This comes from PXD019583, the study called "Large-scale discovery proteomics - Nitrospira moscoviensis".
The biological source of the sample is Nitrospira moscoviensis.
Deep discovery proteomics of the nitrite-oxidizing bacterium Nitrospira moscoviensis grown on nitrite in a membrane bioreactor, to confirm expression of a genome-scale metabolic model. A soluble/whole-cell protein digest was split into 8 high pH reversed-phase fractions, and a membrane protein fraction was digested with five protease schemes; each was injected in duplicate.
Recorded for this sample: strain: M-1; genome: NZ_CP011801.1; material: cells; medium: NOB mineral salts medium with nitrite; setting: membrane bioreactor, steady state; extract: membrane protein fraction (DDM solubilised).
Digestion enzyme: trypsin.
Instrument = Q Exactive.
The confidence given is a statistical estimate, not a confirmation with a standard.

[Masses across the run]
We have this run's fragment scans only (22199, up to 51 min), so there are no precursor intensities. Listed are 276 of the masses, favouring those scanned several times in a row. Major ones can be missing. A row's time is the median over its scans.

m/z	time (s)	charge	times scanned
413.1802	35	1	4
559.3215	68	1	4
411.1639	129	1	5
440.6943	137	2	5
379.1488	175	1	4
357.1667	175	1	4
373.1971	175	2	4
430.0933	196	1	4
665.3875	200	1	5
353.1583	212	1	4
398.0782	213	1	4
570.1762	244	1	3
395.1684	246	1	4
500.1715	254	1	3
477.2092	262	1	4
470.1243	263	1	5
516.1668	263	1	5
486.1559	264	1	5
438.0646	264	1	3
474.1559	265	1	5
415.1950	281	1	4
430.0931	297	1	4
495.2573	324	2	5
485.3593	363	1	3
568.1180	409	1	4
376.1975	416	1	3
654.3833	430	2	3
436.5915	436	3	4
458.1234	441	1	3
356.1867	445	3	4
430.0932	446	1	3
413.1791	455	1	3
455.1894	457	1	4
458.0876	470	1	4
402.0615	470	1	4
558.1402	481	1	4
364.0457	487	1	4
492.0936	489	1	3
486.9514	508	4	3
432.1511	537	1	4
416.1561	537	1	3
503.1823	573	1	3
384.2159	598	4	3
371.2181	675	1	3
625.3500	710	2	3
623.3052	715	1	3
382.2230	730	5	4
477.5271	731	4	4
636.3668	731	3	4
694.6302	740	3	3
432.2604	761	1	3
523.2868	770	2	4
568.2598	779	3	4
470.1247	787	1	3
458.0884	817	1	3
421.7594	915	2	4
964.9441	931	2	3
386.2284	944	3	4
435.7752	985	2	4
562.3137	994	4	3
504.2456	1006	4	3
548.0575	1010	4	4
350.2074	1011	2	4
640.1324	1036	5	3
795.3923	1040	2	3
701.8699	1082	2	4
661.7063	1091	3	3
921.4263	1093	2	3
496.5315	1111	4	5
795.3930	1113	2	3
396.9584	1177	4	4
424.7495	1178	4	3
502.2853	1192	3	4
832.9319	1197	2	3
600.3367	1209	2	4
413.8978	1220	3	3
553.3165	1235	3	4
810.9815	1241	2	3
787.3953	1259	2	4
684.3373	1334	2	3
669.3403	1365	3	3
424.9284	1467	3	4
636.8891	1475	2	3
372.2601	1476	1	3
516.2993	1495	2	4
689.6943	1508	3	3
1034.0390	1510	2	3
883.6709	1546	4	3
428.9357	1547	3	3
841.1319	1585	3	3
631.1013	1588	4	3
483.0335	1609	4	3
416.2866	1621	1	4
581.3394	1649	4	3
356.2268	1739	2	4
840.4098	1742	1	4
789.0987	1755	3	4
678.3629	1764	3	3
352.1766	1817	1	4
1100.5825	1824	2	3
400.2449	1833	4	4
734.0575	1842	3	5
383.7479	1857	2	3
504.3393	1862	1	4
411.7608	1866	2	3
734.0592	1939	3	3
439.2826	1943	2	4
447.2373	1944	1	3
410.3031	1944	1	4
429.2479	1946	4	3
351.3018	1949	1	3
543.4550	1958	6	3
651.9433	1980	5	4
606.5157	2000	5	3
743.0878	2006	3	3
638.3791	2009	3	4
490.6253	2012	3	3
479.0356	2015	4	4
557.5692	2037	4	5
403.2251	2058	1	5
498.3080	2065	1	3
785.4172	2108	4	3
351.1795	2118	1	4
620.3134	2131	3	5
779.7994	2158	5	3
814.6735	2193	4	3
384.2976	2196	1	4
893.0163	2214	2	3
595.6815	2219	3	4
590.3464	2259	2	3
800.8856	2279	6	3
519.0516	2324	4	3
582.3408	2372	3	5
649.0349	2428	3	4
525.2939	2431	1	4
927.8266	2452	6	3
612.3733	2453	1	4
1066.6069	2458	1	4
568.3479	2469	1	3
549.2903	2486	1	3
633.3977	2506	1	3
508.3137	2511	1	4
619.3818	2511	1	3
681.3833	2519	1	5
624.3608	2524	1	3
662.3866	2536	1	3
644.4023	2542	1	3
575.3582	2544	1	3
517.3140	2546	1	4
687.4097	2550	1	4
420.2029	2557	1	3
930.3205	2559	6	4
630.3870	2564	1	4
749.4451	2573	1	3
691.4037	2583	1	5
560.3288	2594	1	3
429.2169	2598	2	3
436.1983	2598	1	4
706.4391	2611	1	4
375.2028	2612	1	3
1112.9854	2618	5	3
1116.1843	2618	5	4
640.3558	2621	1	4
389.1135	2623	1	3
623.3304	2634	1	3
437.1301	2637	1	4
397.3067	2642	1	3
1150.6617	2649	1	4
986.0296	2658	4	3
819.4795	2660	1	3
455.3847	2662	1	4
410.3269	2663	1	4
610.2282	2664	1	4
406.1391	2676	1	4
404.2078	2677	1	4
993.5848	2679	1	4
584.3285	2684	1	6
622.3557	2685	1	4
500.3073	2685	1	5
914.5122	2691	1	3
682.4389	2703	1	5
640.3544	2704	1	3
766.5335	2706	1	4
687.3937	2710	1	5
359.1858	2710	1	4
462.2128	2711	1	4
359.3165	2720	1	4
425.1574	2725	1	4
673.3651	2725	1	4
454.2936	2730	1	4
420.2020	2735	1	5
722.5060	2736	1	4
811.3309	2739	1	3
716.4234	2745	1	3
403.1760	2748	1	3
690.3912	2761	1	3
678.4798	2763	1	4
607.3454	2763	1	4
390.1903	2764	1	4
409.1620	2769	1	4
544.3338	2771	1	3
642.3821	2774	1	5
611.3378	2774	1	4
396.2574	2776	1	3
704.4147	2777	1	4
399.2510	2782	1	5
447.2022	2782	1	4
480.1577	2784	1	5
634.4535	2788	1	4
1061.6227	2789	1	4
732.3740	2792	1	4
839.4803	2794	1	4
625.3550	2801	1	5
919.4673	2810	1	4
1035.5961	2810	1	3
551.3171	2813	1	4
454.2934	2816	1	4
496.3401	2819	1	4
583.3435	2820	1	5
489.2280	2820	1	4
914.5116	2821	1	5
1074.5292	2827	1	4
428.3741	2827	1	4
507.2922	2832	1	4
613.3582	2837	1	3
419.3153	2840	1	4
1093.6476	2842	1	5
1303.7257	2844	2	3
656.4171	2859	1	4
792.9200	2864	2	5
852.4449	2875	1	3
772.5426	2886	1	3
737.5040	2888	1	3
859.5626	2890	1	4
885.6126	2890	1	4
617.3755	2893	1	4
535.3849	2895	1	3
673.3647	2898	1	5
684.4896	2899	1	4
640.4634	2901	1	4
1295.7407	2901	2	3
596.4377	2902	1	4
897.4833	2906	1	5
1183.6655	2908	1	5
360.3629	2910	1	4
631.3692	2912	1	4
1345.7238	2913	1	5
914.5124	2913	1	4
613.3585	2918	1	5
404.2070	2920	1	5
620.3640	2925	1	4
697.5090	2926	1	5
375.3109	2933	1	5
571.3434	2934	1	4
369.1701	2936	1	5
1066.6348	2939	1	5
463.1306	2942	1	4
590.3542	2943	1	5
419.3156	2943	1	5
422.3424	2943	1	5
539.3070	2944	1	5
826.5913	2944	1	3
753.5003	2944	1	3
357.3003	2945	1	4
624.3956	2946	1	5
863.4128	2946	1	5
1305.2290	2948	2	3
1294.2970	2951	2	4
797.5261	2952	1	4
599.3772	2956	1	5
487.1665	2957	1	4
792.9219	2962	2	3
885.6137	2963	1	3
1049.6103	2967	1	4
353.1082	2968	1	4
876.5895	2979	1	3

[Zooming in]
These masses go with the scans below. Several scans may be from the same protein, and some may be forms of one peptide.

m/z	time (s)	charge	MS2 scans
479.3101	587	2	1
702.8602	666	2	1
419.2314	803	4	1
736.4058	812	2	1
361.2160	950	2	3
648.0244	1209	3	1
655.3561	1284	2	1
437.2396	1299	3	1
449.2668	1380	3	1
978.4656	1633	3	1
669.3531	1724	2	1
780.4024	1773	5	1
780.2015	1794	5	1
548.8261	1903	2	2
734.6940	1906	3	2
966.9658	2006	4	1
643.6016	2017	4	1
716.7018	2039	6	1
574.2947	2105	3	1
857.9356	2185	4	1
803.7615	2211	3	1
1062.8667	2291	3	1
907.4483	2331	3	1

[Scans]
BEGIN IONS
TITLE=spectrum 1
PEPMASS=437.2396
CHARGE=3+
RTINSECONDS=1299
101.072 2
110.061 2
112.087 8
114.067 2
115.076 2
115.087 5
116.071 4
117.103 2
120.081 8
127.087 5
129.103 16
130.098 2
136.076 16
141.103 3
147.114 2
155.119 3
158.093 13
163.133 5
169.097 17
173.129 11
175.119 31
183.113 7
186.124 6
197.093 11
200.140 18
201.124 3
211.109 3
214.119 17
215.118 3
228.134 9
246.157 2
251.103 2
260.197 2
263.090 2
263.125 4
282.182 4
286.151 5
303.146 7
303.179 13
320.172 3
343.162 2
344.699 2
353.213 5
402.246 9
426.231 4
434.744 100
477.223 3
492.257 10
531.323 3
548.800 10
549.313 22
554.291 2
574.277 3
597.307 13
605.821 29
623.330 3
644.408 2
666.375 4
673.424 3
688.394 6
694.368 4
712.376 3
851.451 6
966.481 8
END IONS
Interpreted peaks: {"Imm-R-NH3": 112.087, "Imm-F": 120.081, "Imm-Y": 136.076, "y1-NH3": 158.093, "y1": 175.119, "a2": 186.124, "b2-NH3": 197.093, "int NL-CO": 200.140, "b2": 214.119, "int NL": 228.134, "y2": 246.157, "y3-NH3": 286.151, "y3": 303.179, "int YR": 320.172, "int NLD": 343.162, "y6-NH3^2+": 344.699, "y6^2+": 353.213, "y4": 402.246, "y7-NH3^2+": 426.231, "y7^2+": 434.744, "y8^2+": 492.257, "y9^2+": 548.800, "y5": 549.313, "y10-NH3^2+": 597.307, "y10^2+": 605.821, "y6-NH3": 688.394, "y7-NH3": 851.451, "y8-NH3": 966.481}
Match: VNLDYRFVGAR, 99%

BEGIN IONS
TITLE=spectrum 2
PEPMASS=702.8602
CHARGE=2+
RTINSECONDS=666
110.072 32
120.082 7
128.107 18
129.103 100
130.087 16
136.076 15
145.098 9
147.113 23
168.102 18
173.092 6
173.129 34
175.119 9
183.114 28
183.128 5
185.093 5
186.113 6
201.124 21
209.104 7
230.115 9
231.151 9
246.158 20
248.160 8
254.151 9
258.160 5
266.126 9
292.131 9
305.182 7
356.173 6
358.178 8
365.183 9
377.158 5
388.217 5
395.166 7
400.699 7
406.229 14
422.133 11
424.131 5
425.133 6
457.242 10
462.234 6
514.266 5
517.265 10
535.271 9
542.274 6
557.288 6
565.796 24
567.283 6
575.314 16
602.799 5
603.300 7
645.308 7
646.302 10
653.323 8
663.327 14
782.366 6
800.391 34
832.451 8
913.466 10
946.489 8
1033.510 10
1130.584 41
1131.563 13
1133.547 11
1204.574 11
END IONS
Interpreted peaks: {"Imm-H": 110.072, "y1-H2O": 129.103, "y1-NH3": 130.087, "Imm-Y": 136.076, "int TA-CO": 145.098, "y1": 147.113, "int TA": 173.092, "a2": 173.129, "b2-H2O": 183.114, "b2": 201.124, "int TAG": 230.115, "y2": 248.160, "b3-H2O": 254.151, "int HQ": 266.126, "int AGY": 292.131, "y3": 305.182, "int HQE-H2O": 377.158, "y4-H2O": 388.217, "int HQE": 395.166, "y7^2+": 400.699, "y4": 406.229, "y8^2+": 457.242, "y5-H2O": 517.265, "y5": 535.271, "int YLHQ": 542.274, "y10^2+": 567.283, "y11^2+": 602.799, "y11^2+ 13C": 603.300, "y6-H2O": 645.308, "y6-NH3": 646.302, "y12^2+": 653.323, "y6": 663.327, "y7-H2O": 782.366, "y7": 800.391, "y8": 913.466, "y10": 1133.547, "y11": 1204.574}
Match: VTAGYLHQETGTK, 99%
Probable second peptide in the scan: KFPSNKELSEAR/2 at m/z 703.38, with y1 175.119, y2 246.158, y4 462.234, y5 575.314, y7 832.451, y8 946.489, y10 1130.584

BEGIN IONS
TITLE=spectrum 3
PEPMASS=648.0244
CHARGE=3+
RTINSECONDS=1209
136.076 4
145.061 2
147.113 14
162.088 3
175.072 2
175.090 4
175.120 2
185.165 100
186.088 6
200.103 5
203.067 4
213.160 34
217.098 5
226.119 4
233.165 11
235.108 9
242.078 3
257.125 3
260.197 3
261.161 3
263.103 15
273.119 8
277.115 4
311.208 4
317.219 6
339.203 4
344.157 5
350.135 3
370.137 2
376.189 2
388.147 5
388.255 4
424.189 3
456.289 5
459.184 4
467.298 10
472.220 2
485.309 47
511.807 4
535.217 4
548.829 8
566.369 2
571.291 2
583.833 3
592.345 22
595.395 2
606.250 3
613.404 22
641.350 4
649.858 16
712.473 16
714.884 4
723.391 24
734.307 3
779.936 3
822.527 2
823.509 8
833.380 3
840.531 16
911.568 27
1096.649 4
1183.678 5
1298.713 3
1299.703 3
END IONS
Interpreted peaks: none made
Match: unidentified

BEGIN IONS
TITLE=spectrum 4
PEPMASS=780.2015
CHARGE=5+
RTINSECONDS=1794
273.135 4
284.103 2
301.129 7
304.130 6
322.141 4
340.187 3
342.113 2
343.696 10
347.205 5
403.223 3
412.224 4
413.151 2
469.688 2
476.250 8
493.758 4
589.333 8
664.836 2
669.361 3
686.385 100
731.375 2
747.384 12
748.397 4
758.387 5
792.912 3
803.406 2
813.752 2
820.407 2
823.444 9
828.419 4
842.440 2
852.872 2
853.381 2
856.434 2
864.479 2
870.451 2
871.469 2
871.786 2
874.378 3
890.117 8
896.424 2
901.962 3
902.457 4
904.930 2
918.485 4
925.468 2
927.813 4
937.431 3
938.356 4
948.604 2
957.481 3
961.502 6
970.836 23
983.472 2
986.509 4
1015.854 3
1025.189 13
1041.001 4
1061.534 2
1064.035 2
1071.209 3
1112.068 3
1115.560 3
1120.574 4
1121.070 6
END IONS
Interpreted peaks: {"int YH-CO": 273.135, "int YH": 301.129, "b3-H2O": 304.130, "b3": 322.141, "int PIE": 340.187, "y6^2+": 343.696, "y3": 347.205, "y7-H2O^2+": 403.223, "y7^2+": 412.224, "y4": 476.250, "y8^2+": 493.758, "y5": 589.333, "b12^2+": 664.836, "y6-NH3": 669.361, "y6": 686.385, "b19^3+": 747.384, "b21^3+": 813.752, "y15-NH3^2+": 820.407, "y7": 823.444, "b24^3+": 890.117, "b25^3+": 927.813, "b9": 957.481, "b26^3+": 970.836, "y8": 986.509, "b27^3+": 1025.189, "b19-NH3^2+": 1112.068, "y9": 1115.560, "b19^2+": 1120.574, "b19^2+ 13C": 1121.070}
Match: AYSVPGRPENTRLPRWPFDQATAGLEYHPIETAR via the M+1 peak, 85%

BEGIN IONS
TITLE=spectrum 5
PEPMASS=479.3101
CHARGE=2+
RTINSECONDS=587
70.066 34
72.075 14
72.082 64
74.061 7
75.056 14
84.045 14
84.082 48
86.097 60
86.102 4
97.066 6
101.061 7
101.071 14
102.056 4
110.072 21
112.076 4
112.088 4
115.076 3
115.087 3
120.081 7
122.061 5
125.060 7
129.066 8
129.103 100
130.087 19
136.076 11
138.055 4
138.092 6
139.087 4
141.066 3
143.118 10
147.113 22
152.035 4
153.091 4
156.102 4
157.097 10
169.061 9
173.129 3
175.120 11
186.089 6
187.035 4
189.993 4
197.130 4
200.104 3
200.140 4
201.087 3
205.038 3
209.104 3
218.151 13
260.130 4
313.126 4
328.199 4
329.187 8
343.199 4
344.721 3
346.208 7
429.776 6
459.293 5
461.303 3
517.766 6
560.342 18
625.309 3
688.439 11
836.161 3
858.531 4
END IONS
Interpreted peaks: {"Imm-V": 72.082, "Imm-T": 74.061, "Imm-Q-NH3": 84.045, "Imm-K-NH3": 84.082, "Imm-L/I": 86.097, "Imm-Q": 101.071, "a2": 129.103, "y1-NH3": 130.087, "b2-H2O": 139.087, "y1": 147.113, "b2": 157.097, "int QA": 200.104, "y2-H2O": 200.140, "y2": 218.151, "y3-H2O": 328.199, "int TIQ": 343.199, "y6^2+": 344.721, "y3": 346.208, "y8^2+": 429.776, "y4": 459.293, "y5": 560.342, "y6": 688.439}
Match: VGLKTIQAK, 99%

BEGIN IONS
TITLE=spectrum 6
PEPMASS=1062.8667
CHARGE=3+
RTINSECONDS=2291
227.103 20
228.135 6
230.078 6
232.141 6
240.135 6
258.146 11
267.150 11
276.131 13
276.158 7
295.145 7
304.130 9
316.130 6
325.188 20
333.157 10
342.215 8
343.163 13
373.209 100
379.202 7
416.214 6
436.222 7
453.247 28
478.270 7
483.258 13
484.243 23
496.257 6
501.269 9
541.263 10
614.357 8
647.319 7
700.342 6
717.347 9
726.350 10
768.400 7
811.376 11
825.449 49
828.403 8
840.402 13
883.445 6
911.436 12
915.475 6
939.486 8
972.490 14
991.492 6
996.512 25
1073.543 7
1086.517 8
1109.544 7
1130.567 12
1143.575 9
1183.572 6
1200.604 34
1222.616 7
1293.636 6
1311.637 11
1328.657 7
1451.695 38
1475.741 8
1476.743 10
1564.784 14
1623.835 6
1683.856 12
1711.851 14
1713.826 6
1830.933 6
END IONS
Interpreted peaks: {"int PE": 227.103, "int LN": 228.135, "int ND": 230.078, "y2-H2O": 258.146, "int FF-CO": 267.150, "y2": 276.158, "int FF": 295.145, "b3-H2O": 304.130, "int PNL": 325.188, "int FQG": 333.157, "int LND": 343.163, "y3": 373.209, "int PNLQ": 453.247, "y4-H2O": 483.258, "y4-NH3": 484.243, "y4": 501.269, "int PTLND": 541.263, "y5": 614.357, "b14-H2O^2+": 717.347, "b14^2+": 726.350, "y7": 825.449, "b8": 840.402, "a9": 883.445, "b9": 911.436, "y8": 939.486, "y9": 996.512, "b11": 1109.544, "y10": 1143.575, "y11-NH3": 1183.572, "y11": 1200.604, "b12": 1222.616, "y12-NH3": 1311.637, "y12": 1328.657, "b14": 1451.695, "y13": 1475.741, "y13 13C": 1476.743, "b15": 1564.784, "a16": 1683.856, "b16": 1711.851}
Match: ASYGTGFRAPTLNDLFFQGFGNPNLQPEK, 99%

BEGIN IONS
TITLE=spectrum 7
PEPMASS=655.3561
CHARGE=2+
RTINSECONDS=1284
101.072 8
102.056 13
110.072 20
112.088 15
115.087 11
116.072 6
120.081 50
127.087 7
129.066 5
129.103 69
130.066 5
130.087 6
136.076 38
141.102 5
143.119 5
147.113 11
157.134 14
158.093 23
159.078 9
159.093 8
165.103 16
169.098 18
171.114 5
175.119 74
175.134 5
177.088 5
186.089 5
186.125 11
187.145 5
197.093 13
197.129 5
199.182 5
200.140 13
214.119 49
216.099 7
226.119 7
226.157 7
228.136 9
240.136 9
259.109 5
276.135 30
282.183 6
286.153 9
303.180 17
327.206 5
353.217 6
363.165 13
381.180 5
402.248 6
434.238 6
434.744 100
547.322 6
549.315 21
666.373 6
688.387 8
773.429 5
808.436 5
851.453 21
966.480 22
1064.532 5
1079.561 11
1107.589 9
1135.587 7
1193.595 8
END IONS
Same neutral mass as scan 1, in a different charge state and at about the same time. The peaks in common include scan 1's b2, y1, y3, y4, y5, y6^2+ and y7^2+.
Interpreted peaks: {"int GA-CO": 101.072, "Imm-R-NH3": 112.088, "Imm-F": 120.081, "int GA": 129.066, "Imm-Y": 136.076, "y1-NH3": 158.093, "y1": 175.119, "a2": 186.125, "b2-NH3": 197.093, "int NL-CO": 200.140, "b2": 214.119, "int NL": 228.136, "y3-NH3": 286.153, "y3": 303.180, "b3": 327.206, "y6^2+": 353.217, "y4": 402.248, "y7^2+": 434.744, "y5": 549.315, "y6-NH3": 688.387, "y7-NH3": 851.453, "y8-NH3": 966.480, "b9": 1064.532, "y9-NH3": 1079.561, "b10": 1135.587, "y10-NH3": 1193.595}
Match: VNLDYRFVGAR, 99%

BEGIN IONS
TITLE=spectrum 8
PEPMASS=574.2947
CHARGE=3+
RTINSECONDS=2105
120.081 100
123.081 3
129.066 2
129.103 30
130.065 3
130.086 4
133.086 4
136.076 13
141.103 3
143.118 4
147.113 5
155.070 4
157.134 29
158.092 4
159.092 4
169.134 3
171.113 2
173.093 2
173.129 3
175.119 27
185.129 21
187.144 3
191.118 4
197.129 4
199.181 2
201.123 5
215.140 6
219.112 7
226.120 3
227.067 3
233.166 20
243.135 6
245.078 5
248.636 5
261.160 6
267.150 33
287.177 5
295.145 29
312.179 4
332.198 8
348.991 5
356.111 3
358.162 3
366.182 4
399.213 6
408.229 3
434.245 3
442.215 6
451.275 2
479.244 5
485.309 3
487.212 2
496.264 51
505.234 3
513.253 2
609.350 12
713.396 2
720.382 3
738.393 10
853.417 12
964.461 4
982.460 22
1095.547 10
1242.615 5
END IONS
Interpreted peaks: {"Imm-F": 120.081, "a2": 157.134, "y1-NH3": 158.092, "y1": 175.119, "b2": 185.129, "int AF-CO": 191.118, "int IE-CO": 215.140, "int AF": 219.112, "int ED-H2O": 227.067, "int FI-CO": 233.166, "int IE": 243.135, "int ED": 245.078, "y4^2+": 248.636, "int FI": 261.160, "int FF-CO": 267.150, "int FF": 295.145, "y2": 312.179, "b3": 332.198, "int IED": 358.162, "int AFF": 366.182, "y3": 399.213, "int FFI": 408.229, "int FFF": 442.215, "y4": 496.264, "int FIED": 505.234, "int AFFF": 513.253, "y5": 609.350, "y6-H2O": 720.382, "y6": 738.393, "y7": 853.417, "y8": 982.460, "y9": 1095.547, "y10": 1242.615}
Match: LAFFFIEDELPSHR, 99%

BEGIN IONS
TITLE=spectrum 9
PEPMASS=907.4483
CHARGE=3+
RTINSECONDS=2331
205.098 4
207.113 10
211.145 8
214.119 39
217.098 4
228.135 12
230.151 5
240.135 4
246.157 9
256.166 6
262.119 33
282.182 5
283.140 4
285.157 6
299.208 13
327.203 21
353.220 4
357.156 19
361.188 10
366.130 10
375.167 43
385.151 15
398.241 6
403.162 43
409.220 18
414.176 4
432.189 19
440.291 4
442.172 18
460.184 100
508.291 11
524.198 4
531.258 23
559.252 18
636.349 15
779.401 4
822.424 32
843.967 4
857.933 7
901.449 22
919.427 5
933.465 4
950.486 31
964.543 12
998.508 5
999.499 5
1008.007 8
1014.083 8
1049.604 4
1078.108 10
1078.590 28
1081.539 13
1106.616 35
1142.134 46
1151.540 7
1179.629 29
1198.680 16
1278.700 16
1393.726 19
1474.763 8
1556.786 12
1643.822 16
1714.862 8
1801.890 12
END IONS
Interpreted peaks: {"int FG": 205.098, "int NV": 214.119, "int QV": 228.135, "int TK": 230.151, "y2": 246.157, "int FN": 262.119, "int VFN": 361.188, "int SYD": 366.130, "a4": 375.167, "b4-H2O": 385.151, "b4": 403.162, "y3": 409.220, "a5": 432.189, "b5-H2O": 442.172, "b5": 460.184, "y4": 508.291, "a6": 531.258, "b6": 559.252, "y5": 636.349, "y6": 822.424, "y14^2+": 857.933, "y15^2+": 901.449, "b9": 919.427, "y7-NH3": 933.465, "y7": 950.486, "y17-NH3^2+": 999.499, "y17^2+": 1008.007, "y8": 1078.590, "y18^2+": 1081.539, "y9": 1179.629, "y10": 1278.700, "y11": 1393.726, "y12": 1556.786, "y13": 1643.822, "y14": 1714.862, "y15": 1801.890}
Match: [Gln->pyro-Glu]-QGSFGVFNVSASYDVTKQWQVYAR, 99%

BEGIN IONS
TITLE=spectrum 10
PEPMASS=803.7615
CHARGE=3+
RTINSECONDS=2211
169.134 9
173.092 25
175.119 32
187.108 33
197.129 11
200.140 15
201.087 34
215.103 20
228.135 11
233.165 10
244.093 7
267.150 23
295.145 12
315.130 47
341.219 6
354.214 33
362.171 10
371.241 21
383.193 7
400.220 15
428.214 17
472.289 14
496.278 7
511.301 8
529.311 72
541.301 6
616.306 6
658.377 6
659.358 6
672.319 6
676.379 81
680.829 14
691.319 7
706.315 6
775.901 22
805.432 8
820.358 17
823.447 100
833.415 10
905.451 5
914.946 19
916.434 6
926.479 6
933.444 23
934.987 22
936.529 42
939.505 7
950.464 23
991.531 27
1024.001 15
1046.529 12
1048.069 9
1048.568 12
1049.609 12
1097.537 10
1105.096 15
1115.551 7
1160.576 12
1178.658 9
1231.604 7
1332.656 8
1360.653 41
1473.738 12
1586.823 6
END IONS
Interpreted peaks: {"int PV-CO": 169.134, "a2": 173.092, "y1": 175.119, "int PV": 197.129, "b2": 201.087, "y4-NH3^2+": 228.135, "int EN": 244.093, "int FF-CO": 267.150, "int FF": 295.145, "b3": 315.130, "int NLL": 341.219, "y3-NH3": 354.214, "y3": 371.241, "a4": 400.220, "b4": 428.214, "y4": 472.289, "y5-H2O": 511.301, "y5": 529.311, "b5": 541.301, "b10^2+": 616.306, "y6-NH3": 659.358, "b11-NH3^2+": 672.319, "y6": 676.379, "b11^2+": 680.829, "y7-H2O": 805.432, "y7": 823.447, "y15-NH3^2+": 926.479, "y15^2+": 934.987, "y8": 936.529, "b8": 939.505, "y16^2+": 991.531, "y17^2+": 1048.069, "y17^2+ 13C": 1048.568, "y9": 1049.609, "y18^2+": 1105.096, "y10": 1178.658, "b10": 1231.604, "a11": 1332.656, "b11": 1360.653, "b12": 1473.738, "b13": 1586.823}
Match: AENLLNQRYEEILFFGTPVR, 99%

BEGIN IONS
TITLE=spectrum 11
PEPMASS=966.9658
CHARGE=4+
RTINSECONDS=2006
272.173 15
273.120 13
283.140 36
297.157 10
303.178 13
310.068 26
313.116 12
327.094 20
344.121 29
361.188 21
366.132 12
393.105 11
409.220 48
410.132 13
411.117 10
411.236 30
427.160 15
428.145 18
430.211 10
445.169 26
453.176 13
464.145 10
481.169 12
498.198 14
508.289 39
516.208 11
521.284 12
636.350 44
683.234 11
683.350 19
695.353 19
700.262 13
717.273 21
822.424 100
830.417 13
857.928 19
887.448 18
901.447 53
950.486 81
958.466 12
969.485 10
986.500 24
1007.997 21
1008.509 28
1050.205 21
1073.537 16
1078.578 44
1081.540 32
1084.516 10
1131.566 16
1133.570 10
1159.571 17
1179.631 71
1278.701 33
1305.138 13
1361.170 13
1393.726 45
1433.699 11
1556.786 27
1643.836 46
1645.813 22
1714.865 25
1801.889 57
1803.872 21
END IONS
Interpreted peaks: {"int ANS": 273.120, "int PGQ": 283.140, "b3-NH3": 327.094, "b3": 344.121, "int VFN": 361.188, "int SYD": 366.132, "y3": 409.220, "int PGQK": 411.236, "b4-H2O": 427.160, "b4-NH3": 428.145, "b4": 445.169, "b5-H2O": 498.198, "y4": 508.289, "b5": 516.208, "y5": 636.350, "b7-NH3": 700.262, "b7": 717.273, "y6": 822.424, "y14^2+": 857.928, "y15^2+": 901.447, "y7": 950.486, "y17^2+": 1007.997, "y8": 1078.578, "y18^2+": 1081.540, "y20^2+": 1159.571, "y9": 1179.631, "y10": 1278.701, "y23^2+": 1305.138, "y11": 1393.726, "y12": 1556.786, "y13": 1643.836, "y14": 1714.865, "y15": 1801.889}
Match: NNDTANSPGQKQGSFGVFNVSASYDVTKQWQVYAR via the M+1 peak, 55%; alternatively NNDTANSPGQKQ[Deamidated]GSFGVFNVSASYDVTKQWQVYAR, 10%; alternatively NNDTAN[Deamidated]SPGQKQGSFGVFNVSASYDVTKQWQVYAR, 10%; alternatively NNDTANSPGQ[Deamidated]KQGSFGVFNVSASYDVTKQWQVYAR, 10%

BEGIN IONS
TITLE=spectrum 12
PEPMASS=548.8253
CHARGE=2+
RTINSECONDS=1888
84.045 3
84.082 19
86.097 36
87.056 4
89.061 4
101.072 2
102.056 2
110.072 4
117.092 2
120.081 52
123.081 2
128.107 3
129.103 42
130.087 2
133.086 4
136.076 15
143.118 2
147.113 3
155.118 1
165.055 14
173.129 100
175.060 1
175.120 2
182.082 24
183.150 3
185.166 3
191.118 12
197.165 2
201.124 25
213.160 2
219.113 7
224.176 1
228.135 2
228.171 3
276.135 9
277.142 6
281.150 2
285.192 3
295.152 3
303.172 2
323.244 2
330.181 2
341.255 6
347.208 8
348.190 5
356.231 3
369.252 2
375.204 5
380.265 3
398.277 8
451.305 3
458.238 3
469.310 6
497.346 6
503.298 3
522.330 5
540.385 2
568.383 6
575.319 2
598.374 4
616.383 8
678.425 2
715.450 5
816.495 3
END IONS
Interpreted peaks: {"Imm-K-NH3": 84.082, "Imm-L/I": 86.097, "Imm-F": 120.081, "Imm-Y": 136.076, "a2": 173.129, "y1": 182.082, "int LV-CO": 185.166, "int FA-CO": 191.118, "b2": 201.124, "int LV": 213.160, "int FA": 219.113, "int AGV": 228.135, "int VK": 228.171, "int FAG": 276.135, "y2": 281.150, "int GVK": 285.192, "b3-H2O": 330.181, "int VKL": 341.255, "b3": 348.190, "int AGVK": 356.231, "int FAGV": 375.204, "int GVKL": 398.277, "b5-H2O": 458.238, "y4": 522.330, "b6": 575.319, "y6": 678.425, "b8": 816.495}
Match: SIFAGVKLVY, 99%

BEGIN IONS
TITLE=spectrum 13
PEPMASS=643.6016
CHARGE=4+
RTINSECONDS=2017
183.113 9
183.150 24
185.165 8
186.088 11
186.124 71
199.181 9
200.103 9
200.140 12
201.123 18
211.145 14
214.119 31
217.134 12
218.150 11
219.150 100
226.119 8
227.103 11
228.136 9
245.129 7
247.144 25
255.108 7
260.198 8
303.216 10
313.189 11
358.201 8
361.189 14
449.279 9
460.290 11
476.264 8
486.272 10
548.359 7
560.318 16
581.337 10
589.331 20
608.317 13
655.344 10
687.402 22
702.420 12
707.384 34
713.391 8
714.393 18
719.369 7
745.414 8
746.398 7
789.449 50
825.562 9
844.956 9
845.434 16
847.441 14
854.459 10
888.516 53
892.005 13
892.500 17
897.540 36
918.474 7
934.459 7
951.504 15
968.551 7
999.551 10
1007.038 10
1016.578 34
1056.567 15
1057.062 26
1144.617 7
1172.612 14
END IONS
Interpreted peaks: {"a2": 219.150, "int GLG": 228.136, "y2-NH3": 245.129, "b2": 247.144, "int VNV": 313.189, "b3": 361.189, "y4": 460.290, "y5": 589.331, "y6": 702.420, "y7": 789.449, "y8": 888.516, "y16^2+": 892.005, "y16^2+ 13C": 892.500, "y9-NH3": 999.551, "y18^2+": 1007.038, "y9": 1016.578, "b19^2+": 1056.567, "b19^2+ 13C": 1057.062}
Match: FVNVVDDVRGLGFHQVSLEVVRS, 90%

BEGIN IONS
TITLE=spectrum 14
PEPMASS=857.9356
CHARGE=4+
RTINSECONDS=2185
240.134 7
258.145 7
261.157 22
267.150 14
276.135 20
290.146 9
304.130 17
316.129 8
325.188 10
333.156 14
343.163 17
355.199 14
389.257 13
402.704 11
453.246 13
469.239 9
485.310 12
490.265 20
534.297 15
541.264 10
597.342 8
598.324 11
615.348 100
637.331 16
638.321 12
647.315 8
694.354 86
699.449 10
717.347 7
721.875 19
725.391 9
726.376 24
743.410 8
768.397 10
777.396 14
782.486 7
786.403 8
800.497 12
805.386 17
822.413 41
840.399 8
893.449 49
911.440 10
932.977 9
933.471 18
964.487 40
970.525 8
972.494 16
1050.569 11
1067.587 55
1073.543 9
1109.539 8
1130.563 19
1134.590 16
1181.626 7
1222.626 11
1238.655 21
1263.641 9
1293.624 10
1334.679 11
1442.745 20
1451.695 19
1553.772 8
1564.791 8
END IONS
Against scan 6, this peptide measures about 242.14 Da heavier. Recurring here: scan 6's b8, b9, b11, b12, b14 and b15. Moved by the same mass: that scan's y3 to 615.348 (y5 here), y4 to 743.410 (y6 here), y7 to 1067.587 (y9 here), y8 to 1181.626 (y10 here), y9 to 1238.655 (y11 here).
Interpreted peaks: {"int EK-H2O": 240.134, "int EK": 258.145, "y2": 261.157, "int FQ": 276.135, "b3-H2O": 304.130, "int PNL": 325.188, "int FQG": 333.156, "int LND": 343.163, "int PEK": 355.199, "int PNLQ": 453.246, "int PEKN": 469.239, "y9^2+": 534.297, "int PTLND": 541.264, "y5-H2O": 597.342, "y5-NH3": 598.324, "y5": 615.348, "b14-H2O^2+": 717.347, "y13^2+": 721.875, "y6-H2O": 725.391, "y6-NH3": 726.376, "y6": 743.410, "y14-NH3^2+": 777.396, "b8": 840.399, "b9": 911.440, "y16^2+": 932.977, "y16^2+ 13C": 933.471, "y9-NH3": 1050.569, "y9": 1067.587, "b11": 1109.539, "y10": 1181.626, "b12": 1222.626, "y11": 1238.655, "y13": 1442.745, "b14": 1451.695, "y14-NH3": 1553.772, "b15": 1564.791}
Match: ASYGTGFRAPTLNDLFFQGFGNPNLQPEKNK, 99%

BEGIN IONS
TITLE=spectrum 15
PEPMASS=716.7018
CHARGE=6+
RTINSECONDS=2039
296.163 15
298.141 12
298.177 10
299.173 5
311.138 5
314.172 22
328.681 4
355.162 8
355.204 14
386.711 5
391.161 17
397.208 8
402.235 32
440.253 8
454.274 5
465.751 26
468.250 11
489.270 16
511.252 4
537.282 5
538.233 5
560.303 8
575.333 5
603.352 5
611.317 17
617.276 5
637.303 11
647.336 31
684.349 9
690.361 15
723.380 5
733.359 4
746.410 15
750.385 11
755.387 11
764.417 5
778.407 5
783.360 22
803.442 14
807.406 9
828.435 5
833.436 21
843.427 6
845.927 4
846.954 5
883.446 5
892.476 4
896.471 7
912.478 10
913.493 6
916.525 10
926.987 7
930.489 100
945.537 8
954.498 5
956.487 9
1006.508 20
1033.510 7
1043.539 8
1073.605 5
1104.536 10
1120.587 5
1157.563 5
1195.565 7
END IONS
Interpreted peaks: {"y6-NH3^2+": 355.162, "b6": 537.282, "y5": 611.317, "b7": 684.349, "b8": 755.387, "y7": 783.360, "b9": 883.446, "y10": 1157.563}
Match: LASHAGFAQAQVSLWDRVAVTGGIRQDHYNIFGDATTYR via the M+3 peak, 55%

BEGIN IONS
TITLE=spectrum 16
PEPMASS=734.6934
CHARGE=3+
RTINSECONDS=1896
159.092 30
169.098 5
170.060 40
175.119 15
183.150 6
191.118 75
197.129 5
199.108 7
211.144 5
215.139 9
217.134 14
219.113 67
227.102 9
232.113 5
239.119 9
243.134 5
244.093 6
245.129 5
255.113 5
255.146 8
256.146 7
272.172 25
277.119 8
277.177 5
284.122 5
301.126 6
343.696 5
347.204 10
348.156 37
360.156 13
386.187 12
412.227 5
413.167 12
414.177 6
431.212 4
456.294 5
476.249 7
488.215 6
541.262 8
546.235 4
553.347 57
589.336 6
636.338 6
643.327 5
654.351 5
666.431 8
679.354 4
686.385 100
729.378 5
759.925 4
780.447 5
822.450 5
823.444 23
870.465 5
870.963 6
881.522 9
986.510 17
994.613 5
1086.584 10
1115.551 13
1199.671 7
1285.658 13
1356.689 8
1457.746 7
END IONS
Interpreted peaks: {"Imm-W": 159.092, "y1": 175.119, "a2": 256.146, "y6^2+": 343.696, "y3": 347.204, "int PFD": 360.156, "y7^2+": 412.227, "b3": 431.212, "y4": 476.249, "int PFDQ": 488.215, "b4": 546.235, "y5": 589.336, "y11^2+": 643.327, "y6": 686.385, "y13^2+": 729.378, "y7": 823.444, "y8": 986.510, "y9": 1115.551, "y11": 1285.658, "y12": 1356.689, "y13": 1457.746}
Match: WPFDQATAGLEYHPIETAR, 99%

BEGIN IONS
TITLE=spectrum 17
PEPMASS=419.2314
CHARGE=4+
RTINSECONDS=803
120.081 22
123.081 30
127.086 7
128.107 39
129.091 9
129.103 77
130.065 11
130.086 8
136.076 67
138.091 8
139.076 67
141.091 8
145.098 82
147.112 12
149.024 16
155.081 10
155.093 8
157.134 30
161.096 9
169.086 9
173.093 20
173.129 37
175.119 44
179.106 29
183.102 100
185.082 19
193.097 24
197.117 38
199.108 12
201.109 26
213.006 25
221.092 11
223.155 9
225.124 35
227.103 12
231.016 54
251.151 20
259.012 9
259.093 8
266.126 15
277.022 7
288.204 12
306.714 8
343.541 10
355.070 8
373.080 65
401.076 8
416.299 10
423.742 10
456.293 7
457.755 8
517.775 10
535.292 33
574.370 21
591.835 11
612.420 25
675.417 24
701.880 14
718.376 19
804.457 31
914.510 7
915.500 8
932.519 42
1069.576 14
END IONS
Compared with scan 2, the neutral mass is about 269.19 Da heavier. Moved by the same mass: scan 2's y1 to 416.299 (y3 here), y3 to 574.370 (y5 here), y4 to 675.417 (y6 here), y5 to 804.457 (y7 here), y6 to 932.519 (y8 here).
Interpreted peaks: {"Imm-Y": 136.076, "a2": 173.129, "y1": 175.119, "y2": 288.204, "y3": 416.299, "y8-H2O^2+": 457.755, "y9^2+": 535.292, "y5": 574.370, "y10^2+": 591.835, "y6": 675.417, "y12^2+": 701.880, "y7": 804.457, "y8-H2O": 914.510, "y8-NH3": 915.500, "y8": 932.519, "y9": 1069.576}
Match: VTAGYLHQETGTKLR, 99%

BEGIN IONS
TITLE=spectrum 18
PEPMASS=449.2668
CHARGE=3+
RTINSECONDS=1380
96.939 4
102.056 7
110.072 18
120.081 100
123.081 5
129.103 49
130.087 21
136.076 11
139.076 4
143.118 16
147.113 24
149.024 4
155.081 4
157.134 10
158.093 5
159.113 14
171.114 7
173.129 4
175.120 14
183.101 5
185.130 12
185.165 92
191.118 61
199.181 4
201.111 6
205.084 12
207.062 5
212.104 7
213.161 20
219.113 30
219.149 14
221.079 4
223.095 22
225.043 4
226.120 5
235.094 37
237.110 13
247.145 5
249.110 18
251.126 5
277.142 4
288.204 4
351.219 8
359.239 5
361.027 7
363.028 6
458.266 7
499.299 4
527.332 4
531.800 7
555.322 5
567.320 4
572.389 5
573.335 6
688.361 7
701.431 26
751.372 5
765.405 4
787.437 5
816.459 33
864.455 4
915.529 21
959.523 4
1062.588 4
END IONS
Interpreted peaks: {"Imm-E": 102.056, "Imm-F": 120.081, "y1-H2O": 129.103, "y1-NH3": 130.087, "int GL-CO": 143.118, "y1": 147.113, "int IA-CO": 157.134, "y3^2+": 159.113, "int GL": 171.114, "int IA": 185.130, "a2": 185.165, "int AF-CO": 191.118, "b2": 213.161, "int AF": 219.113, "int FV-CO": 219.149, "int FV": 247.145, "y6^2+": 351.219, "y8^2+": 458.266, "y9^2+": 531.800, "y10^2+": 567.320, "y5": 572.389, "y6": 701.431, "y7": 816.459, "y8": 915.529, "y9": 1062.588}
Match: VIAFVDERVGLK, 99%

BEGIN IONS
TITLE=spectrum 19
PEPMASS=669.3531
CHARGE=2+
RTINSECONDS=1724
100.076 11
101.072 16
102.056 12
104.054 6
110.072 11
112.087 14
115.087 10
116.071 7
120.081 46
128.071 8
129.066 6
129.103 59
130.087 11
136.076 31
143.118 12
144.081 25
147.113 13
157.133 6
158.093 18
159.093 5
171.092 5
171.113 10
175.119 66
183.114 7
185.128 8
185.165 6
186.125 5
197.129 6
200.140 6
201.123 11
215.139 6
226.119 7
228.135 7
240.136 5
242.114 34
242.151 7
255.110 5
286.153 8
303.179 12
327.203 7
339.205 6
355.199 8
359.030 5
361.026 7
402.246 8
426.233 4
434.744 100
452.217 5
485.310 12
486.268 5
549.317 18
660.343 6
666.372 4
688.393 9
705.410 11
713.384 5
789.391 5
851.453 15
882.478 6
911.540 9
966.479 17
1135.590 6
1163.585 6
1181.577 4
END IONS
Relative to scan 7, the neutral mass is about 27.99 Da heavier. The peaks in common include scan 7's y1, y3, y4, y5 and y7^2+. Shifted by that mass: scan 7's b2 to 242.114, b3 to 355.199, b10 to 1163.585.
Interpreted peaks: {"a1": 100.076, "int GA-CO": 101.072, "Imm-R-NH3": 112.087, "Imm-F": 120.081, "b1": 128.071, "int GA": 129.066, "Imm-Y": 136.076, "y1-NH3": 158.093, "y1": 175.119, "int NL-CO": 200.140, "int NL": 228.135, "b2": 242.114, "y3-NH3": 286.153, "y3": 303.179, "a3": 327.203, "b3": 355.199, "y4": 402.246, "y7-NH3^2+": 426.233, "y7^2+": 434.744, "b4-H2O": 452.217, "y5": 549.317, "precursor-H2O^2+": 660.343, "y6-NH3": 688.393, "y6": 705.410, "b6": 789.391, "y7-NH3": 851.453, "y8-NH3": 966.479, "a10": 1135.590, "b10": 1163.585}
Match: [Formyl]-VNLDYRFVGAR, 85%

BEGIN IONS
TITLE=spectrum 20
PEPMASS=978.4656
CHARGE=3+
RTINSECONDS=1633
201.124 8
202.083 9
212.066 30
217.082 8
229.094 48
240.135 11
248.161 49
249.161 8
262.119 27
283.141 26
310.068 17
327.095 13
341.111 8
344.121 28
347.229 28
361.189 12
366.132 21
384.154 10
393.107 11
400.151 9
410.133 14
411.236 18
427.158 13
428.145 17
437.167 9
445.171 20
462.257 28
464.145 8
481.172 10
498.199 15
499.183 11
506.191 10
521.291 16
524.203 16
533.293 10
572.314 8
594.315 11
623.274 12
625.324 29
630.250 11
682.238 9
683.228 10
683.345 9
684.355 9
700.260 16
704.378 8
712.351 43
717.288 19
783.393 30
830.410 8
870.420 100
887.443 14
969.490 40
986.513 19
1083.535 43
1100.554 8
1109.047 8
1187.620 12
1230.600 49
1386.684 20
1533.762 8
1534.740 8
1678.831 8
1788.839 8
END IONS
Interpreted peaks: {"int VT": 201.124, "int NS": 202.083, "b2-NH3": 212.066, "int DT": 217.082, "b2": 229.094, "y2": 248.161, "int FN": 262.119, "int PGQ": 283.141, "b3-NH3": 327.095, "b3": 344.121, "y3": 347.229, "int VFN": 361.189, "int SYD": 366.132, "int PGQK": 411.236, "b4-H2O": 427.158, "b4-NH3": 428.145, "int ASYD": 437.167, "b4": 445.171, "y4": 462.257, "b5-H2O": 498.199, "b5-NH3": 499.183, "y5": 625.324, "b6": 630.250, "b7-NH3": 700.260, "y6": 712.351, "b7": 717.288, "y7": 783.393, "y16-H2O^2+": 830.410, "y8": 870.420, "y9": 969.490, "y10": 1083.535, "y11": 1230.600, "y13": 1386.684, "y14": 1533.762, "y17-NH3": 1788.839}
Match: NNDTANSPGQKQGSFGVFNVSASYDVTK via the M+1 peak, 60%; alternatively NNDTANSPGQKQ[Deamidated]GSFGVFNVSASYDVTK, 20%; alternatively NNDTANSPGQ[Deamidated]KQGSFGVFNVSASYDVTK, 15%
Deamidation and a 13C precursor both add about 1 Da.

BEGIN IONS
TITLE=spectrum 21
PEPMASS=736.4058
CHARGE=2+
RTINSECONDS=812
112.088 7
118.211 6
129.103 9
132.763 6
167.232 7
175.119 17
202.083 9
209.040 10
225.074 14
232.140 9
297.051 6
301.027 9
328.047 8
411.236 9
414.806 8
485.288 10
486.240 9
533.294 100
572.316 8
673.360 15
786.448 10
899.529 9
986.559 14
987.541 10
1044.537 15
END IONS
Interpreted peaks: {"Imm-R-NH3": 112.088, "y1": 175.119, "b2": 202.083, "y2": 232.140, "y4-NH3": 411.236, "y5": 485.288, "b4": 486.240, "y6": 572.316, "y7": 673.360, "y8": 786.448, "y9": 899.529, "y10": 986.559, "b9": 987.541, "b10": 1044.537}
Match: SNQRSLITSGPVGR, 99%

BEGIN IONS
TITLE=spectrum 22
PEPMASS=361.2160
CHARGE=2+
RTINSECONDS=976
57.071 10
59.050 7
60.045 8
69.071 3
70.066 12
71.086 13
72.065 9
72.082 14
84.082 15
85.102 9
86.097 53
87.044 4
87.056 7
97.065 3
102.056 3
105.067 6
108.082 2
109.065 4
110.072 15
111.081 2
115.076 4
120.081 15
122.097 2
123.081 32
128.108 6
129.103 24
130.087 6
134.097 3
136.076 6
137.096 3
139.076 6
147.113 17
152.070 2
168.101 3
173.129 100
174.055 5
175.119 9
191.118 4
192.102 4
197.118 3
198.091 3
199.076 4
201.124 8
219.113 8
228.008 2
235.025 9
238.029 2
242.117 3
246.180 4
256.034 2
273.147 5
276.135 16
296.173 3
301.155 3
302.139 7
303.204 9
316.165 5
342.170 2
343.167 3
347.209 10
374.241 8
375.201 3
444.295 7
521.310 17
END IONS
Against scan 12, the neutral mass is about 375.22 Da lighter. The peaks in common include scan 12's b2. Moved by the same mass: scan 12's y4 to 147.113 (y1 here), y6 to 303.204 (y3 here).
Interpreted peaks: {"a1": 60.045, "Imm-V": 72.082, "Imm-K-NH3": 84.082, "Imm-L/I": 86.097, "Imm-F": 120.081, "y1-H2O": 129.103, "y1-NH3": 130.087, "y1": 147.113, "a2": 173.129, "int FA-CO": 191.118, "b2": 201.124, "int FA": 219.113, "y2": 246.180, "int FAG": 276.135, "y3": 303.204, "y4": 374.241, "int FAGV": 375.201, "y5": 521.310}
Match: SIFAGVK, 99%

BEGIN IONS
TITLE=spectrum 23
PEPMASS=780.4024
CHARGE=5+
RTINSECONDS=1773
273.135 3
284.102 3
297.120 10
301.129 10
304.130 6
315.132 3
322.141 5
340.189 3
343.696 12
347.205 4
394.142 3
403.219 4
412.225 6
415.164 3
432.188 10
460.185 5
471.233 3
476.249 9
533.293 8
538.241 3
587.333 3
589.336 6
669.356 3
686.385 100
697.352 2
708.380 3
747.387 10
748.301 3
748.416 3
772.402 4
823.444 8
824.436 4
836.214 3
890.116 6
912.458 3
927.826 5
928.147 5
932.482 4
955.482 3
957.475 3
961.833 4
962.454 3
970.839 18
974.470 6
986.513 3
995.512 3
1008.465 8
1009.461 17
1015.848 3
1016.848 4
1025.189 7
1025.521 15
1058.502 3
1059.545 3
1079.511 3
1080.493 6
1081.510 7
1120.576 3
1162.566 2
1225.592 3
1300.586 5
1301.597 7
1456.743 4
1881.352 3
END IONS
Interpreted peaks: {"int YH-CO": 273.135, "int YH": 301.129, "b3-H2O": 304.130, "int DQA": 315.132, "b3": 322.141, "int PIE": 340.189, "y6^2+": 343.696, "y3": 347.205, "y7-H2O^2+": 403.219, "y7^2+": 412.225, "y4": 476.249, "y5": 589.336, "y6-NH3": 669.356, "y6": 686.385, "b19^3+": 747.387, "y7": 823.444, "b24^3+": 890.116, "b25^3+": 927.826, "b16-NH3^2+": 932.482, "b9": 957.475, "b26^3+": 970.839, "y8": 986.513, "b27^3+": 1025.189, "b27^3+ 13C": 1025.521, "b19^2+": 1120.576}
Match: AYSVPGRPENTRLPRWPFDQATAGLEYHPIETAR via the M+2 peak, 85%

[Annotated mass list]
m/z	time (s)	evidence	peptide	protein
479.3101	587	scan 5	VGLKTIQAK	Putative Quinol-cytochrome c reductase, cytochrome b subunit (A0A0K2G872)
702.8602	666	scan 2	VTAGYLHQETGTK	Putative Vitamin B12 transporter BtuB (A0A0K2GBC1)
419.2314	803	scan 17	VTAGYLHQETGTKLR	Putative Vitamin B12 transporter BtuB (A0A0K2GBC1)
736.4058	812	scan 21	SNQRSLITSGPVGR	Putative Vitamin B12 transporter BtuB (A0A0K2GBC1)
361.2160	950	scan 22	SIFAGVK	Putative Vitamin B12 transporter BtuB (A0A0K2GBC1)
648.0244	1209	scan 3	not assigned	-
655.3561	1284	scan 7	VNLDYRFVGAR	Putative Vitamin B12 transporter BtuB (A0A0K2GBC1)
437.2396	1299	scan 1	VNLDYRFVGAR	Putative Vitamin B12 transporter BtuB (A0A0K2GBC1)
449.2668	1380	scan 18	VIAFVDERVGLK	Putative Quinol-cytochrome c reductase, cytochrome b subunit (A0A0K2G872)
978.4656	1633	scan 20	NNDTANSPGQKQGSFGVFNVSASYDVTK via the M+1 peak (uncertain)	Putative Vitamin B12 transporter BtuB (A0A0K2GBC1)
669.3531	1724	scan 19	[Formyl]-VNLDYRFVGAR	Putative Vitamin B12 transporter BtuB (A0A0K2GBC1)
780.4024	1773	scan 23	AYSVPGRPENTRLPRWPFDQATAGLEYHPIETAR via the M+2 peak	Putative Vitamin B12 transporter BtuB (A0A0K2GBC1)
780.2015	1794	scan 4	AYSVPGRPENTRLPRWPFDQATAGLEYHPIETAR via the M+1 peak	Putative Vitamin B12 transporter BtuB (A0A0K2GBC1)
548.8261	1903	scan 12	SIFAGVKLVY	Putative Vitamin B12 transporter BtuB (A0A0K2GBC1)
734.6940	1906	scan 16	WPFDQATAGLEYHPIETAR	Putative Vitamin B12 transporter BtuB (A0A0K2GBC1)
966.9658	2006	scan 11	NNDTANSPGQKQGSFGVFNVSASYDVTKQWQVYAR via the M+1 peak (modification uncertain)	Putative Vitamin B12 transporter BtuB (A0A0K2GBC1)
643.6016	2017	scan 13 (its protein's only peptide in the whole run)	FVNVVDDVRGLGFHQVSLEVVRS	exbD (rests on one peptide)
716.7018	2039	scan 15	LASHAGFAQAQVSLWDRVAVTGGIRQDHYNIFGDATTYR via the M+3 peak (uncertain)	Putative Vitamin B12 transporter BtuB (A0A0K2GBC1), if the peptide is right
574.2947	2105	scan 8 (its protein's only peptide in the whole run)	LAFFFIEDELPSHR	Lipoprotein (A0A0K2GK38) (rests on one peptide)
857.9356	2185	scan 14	ASYGTGFRAPTLNDLFFQGFGNPNLQPEKNK	Putative Vitamin B12 transporter BtuB (A0A0K2GBC1)
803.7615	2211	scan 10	AENLLNQRYEEILFFGTPVR	Putative Vitamin B12 transporter BtuB (A0A0K2GBC1)
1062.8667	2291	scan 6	ASYGTGFRAPTLNDLFFQGFGNPNLQPEK	Putative Vitamin B12 transporter BtuB (A0A0K2GBC1)
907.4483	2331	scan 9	[Gln->pyro-Glu]-QGSFGVFNVSASYDVTKQWQVYAR	Putative Vitamin B12 transporter BtuB (A0A0K2GBC1)

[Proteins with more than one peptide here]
- Scans 1, 2, 4, 6, 7, 9, 10, 11, 12, 14, 16, 17, 19, 20, 21, 22 and 23: 14 peptides of Putative Vitamin B12 transporter BtuB (NITMOv2_1830, A0A0K2GBC1). These scans cover residues 306-319, 435-480 and 565-674 of its 674 residues. Scan 15 may belong here too.
- Scans 5 and 18: 2 peptides of Putative Quinol-cytochrome c reductase, cytochrome b subunit (NITMOv2_0735, A0A0K2G872). These scans cover residues 20-36 of its 373 residues.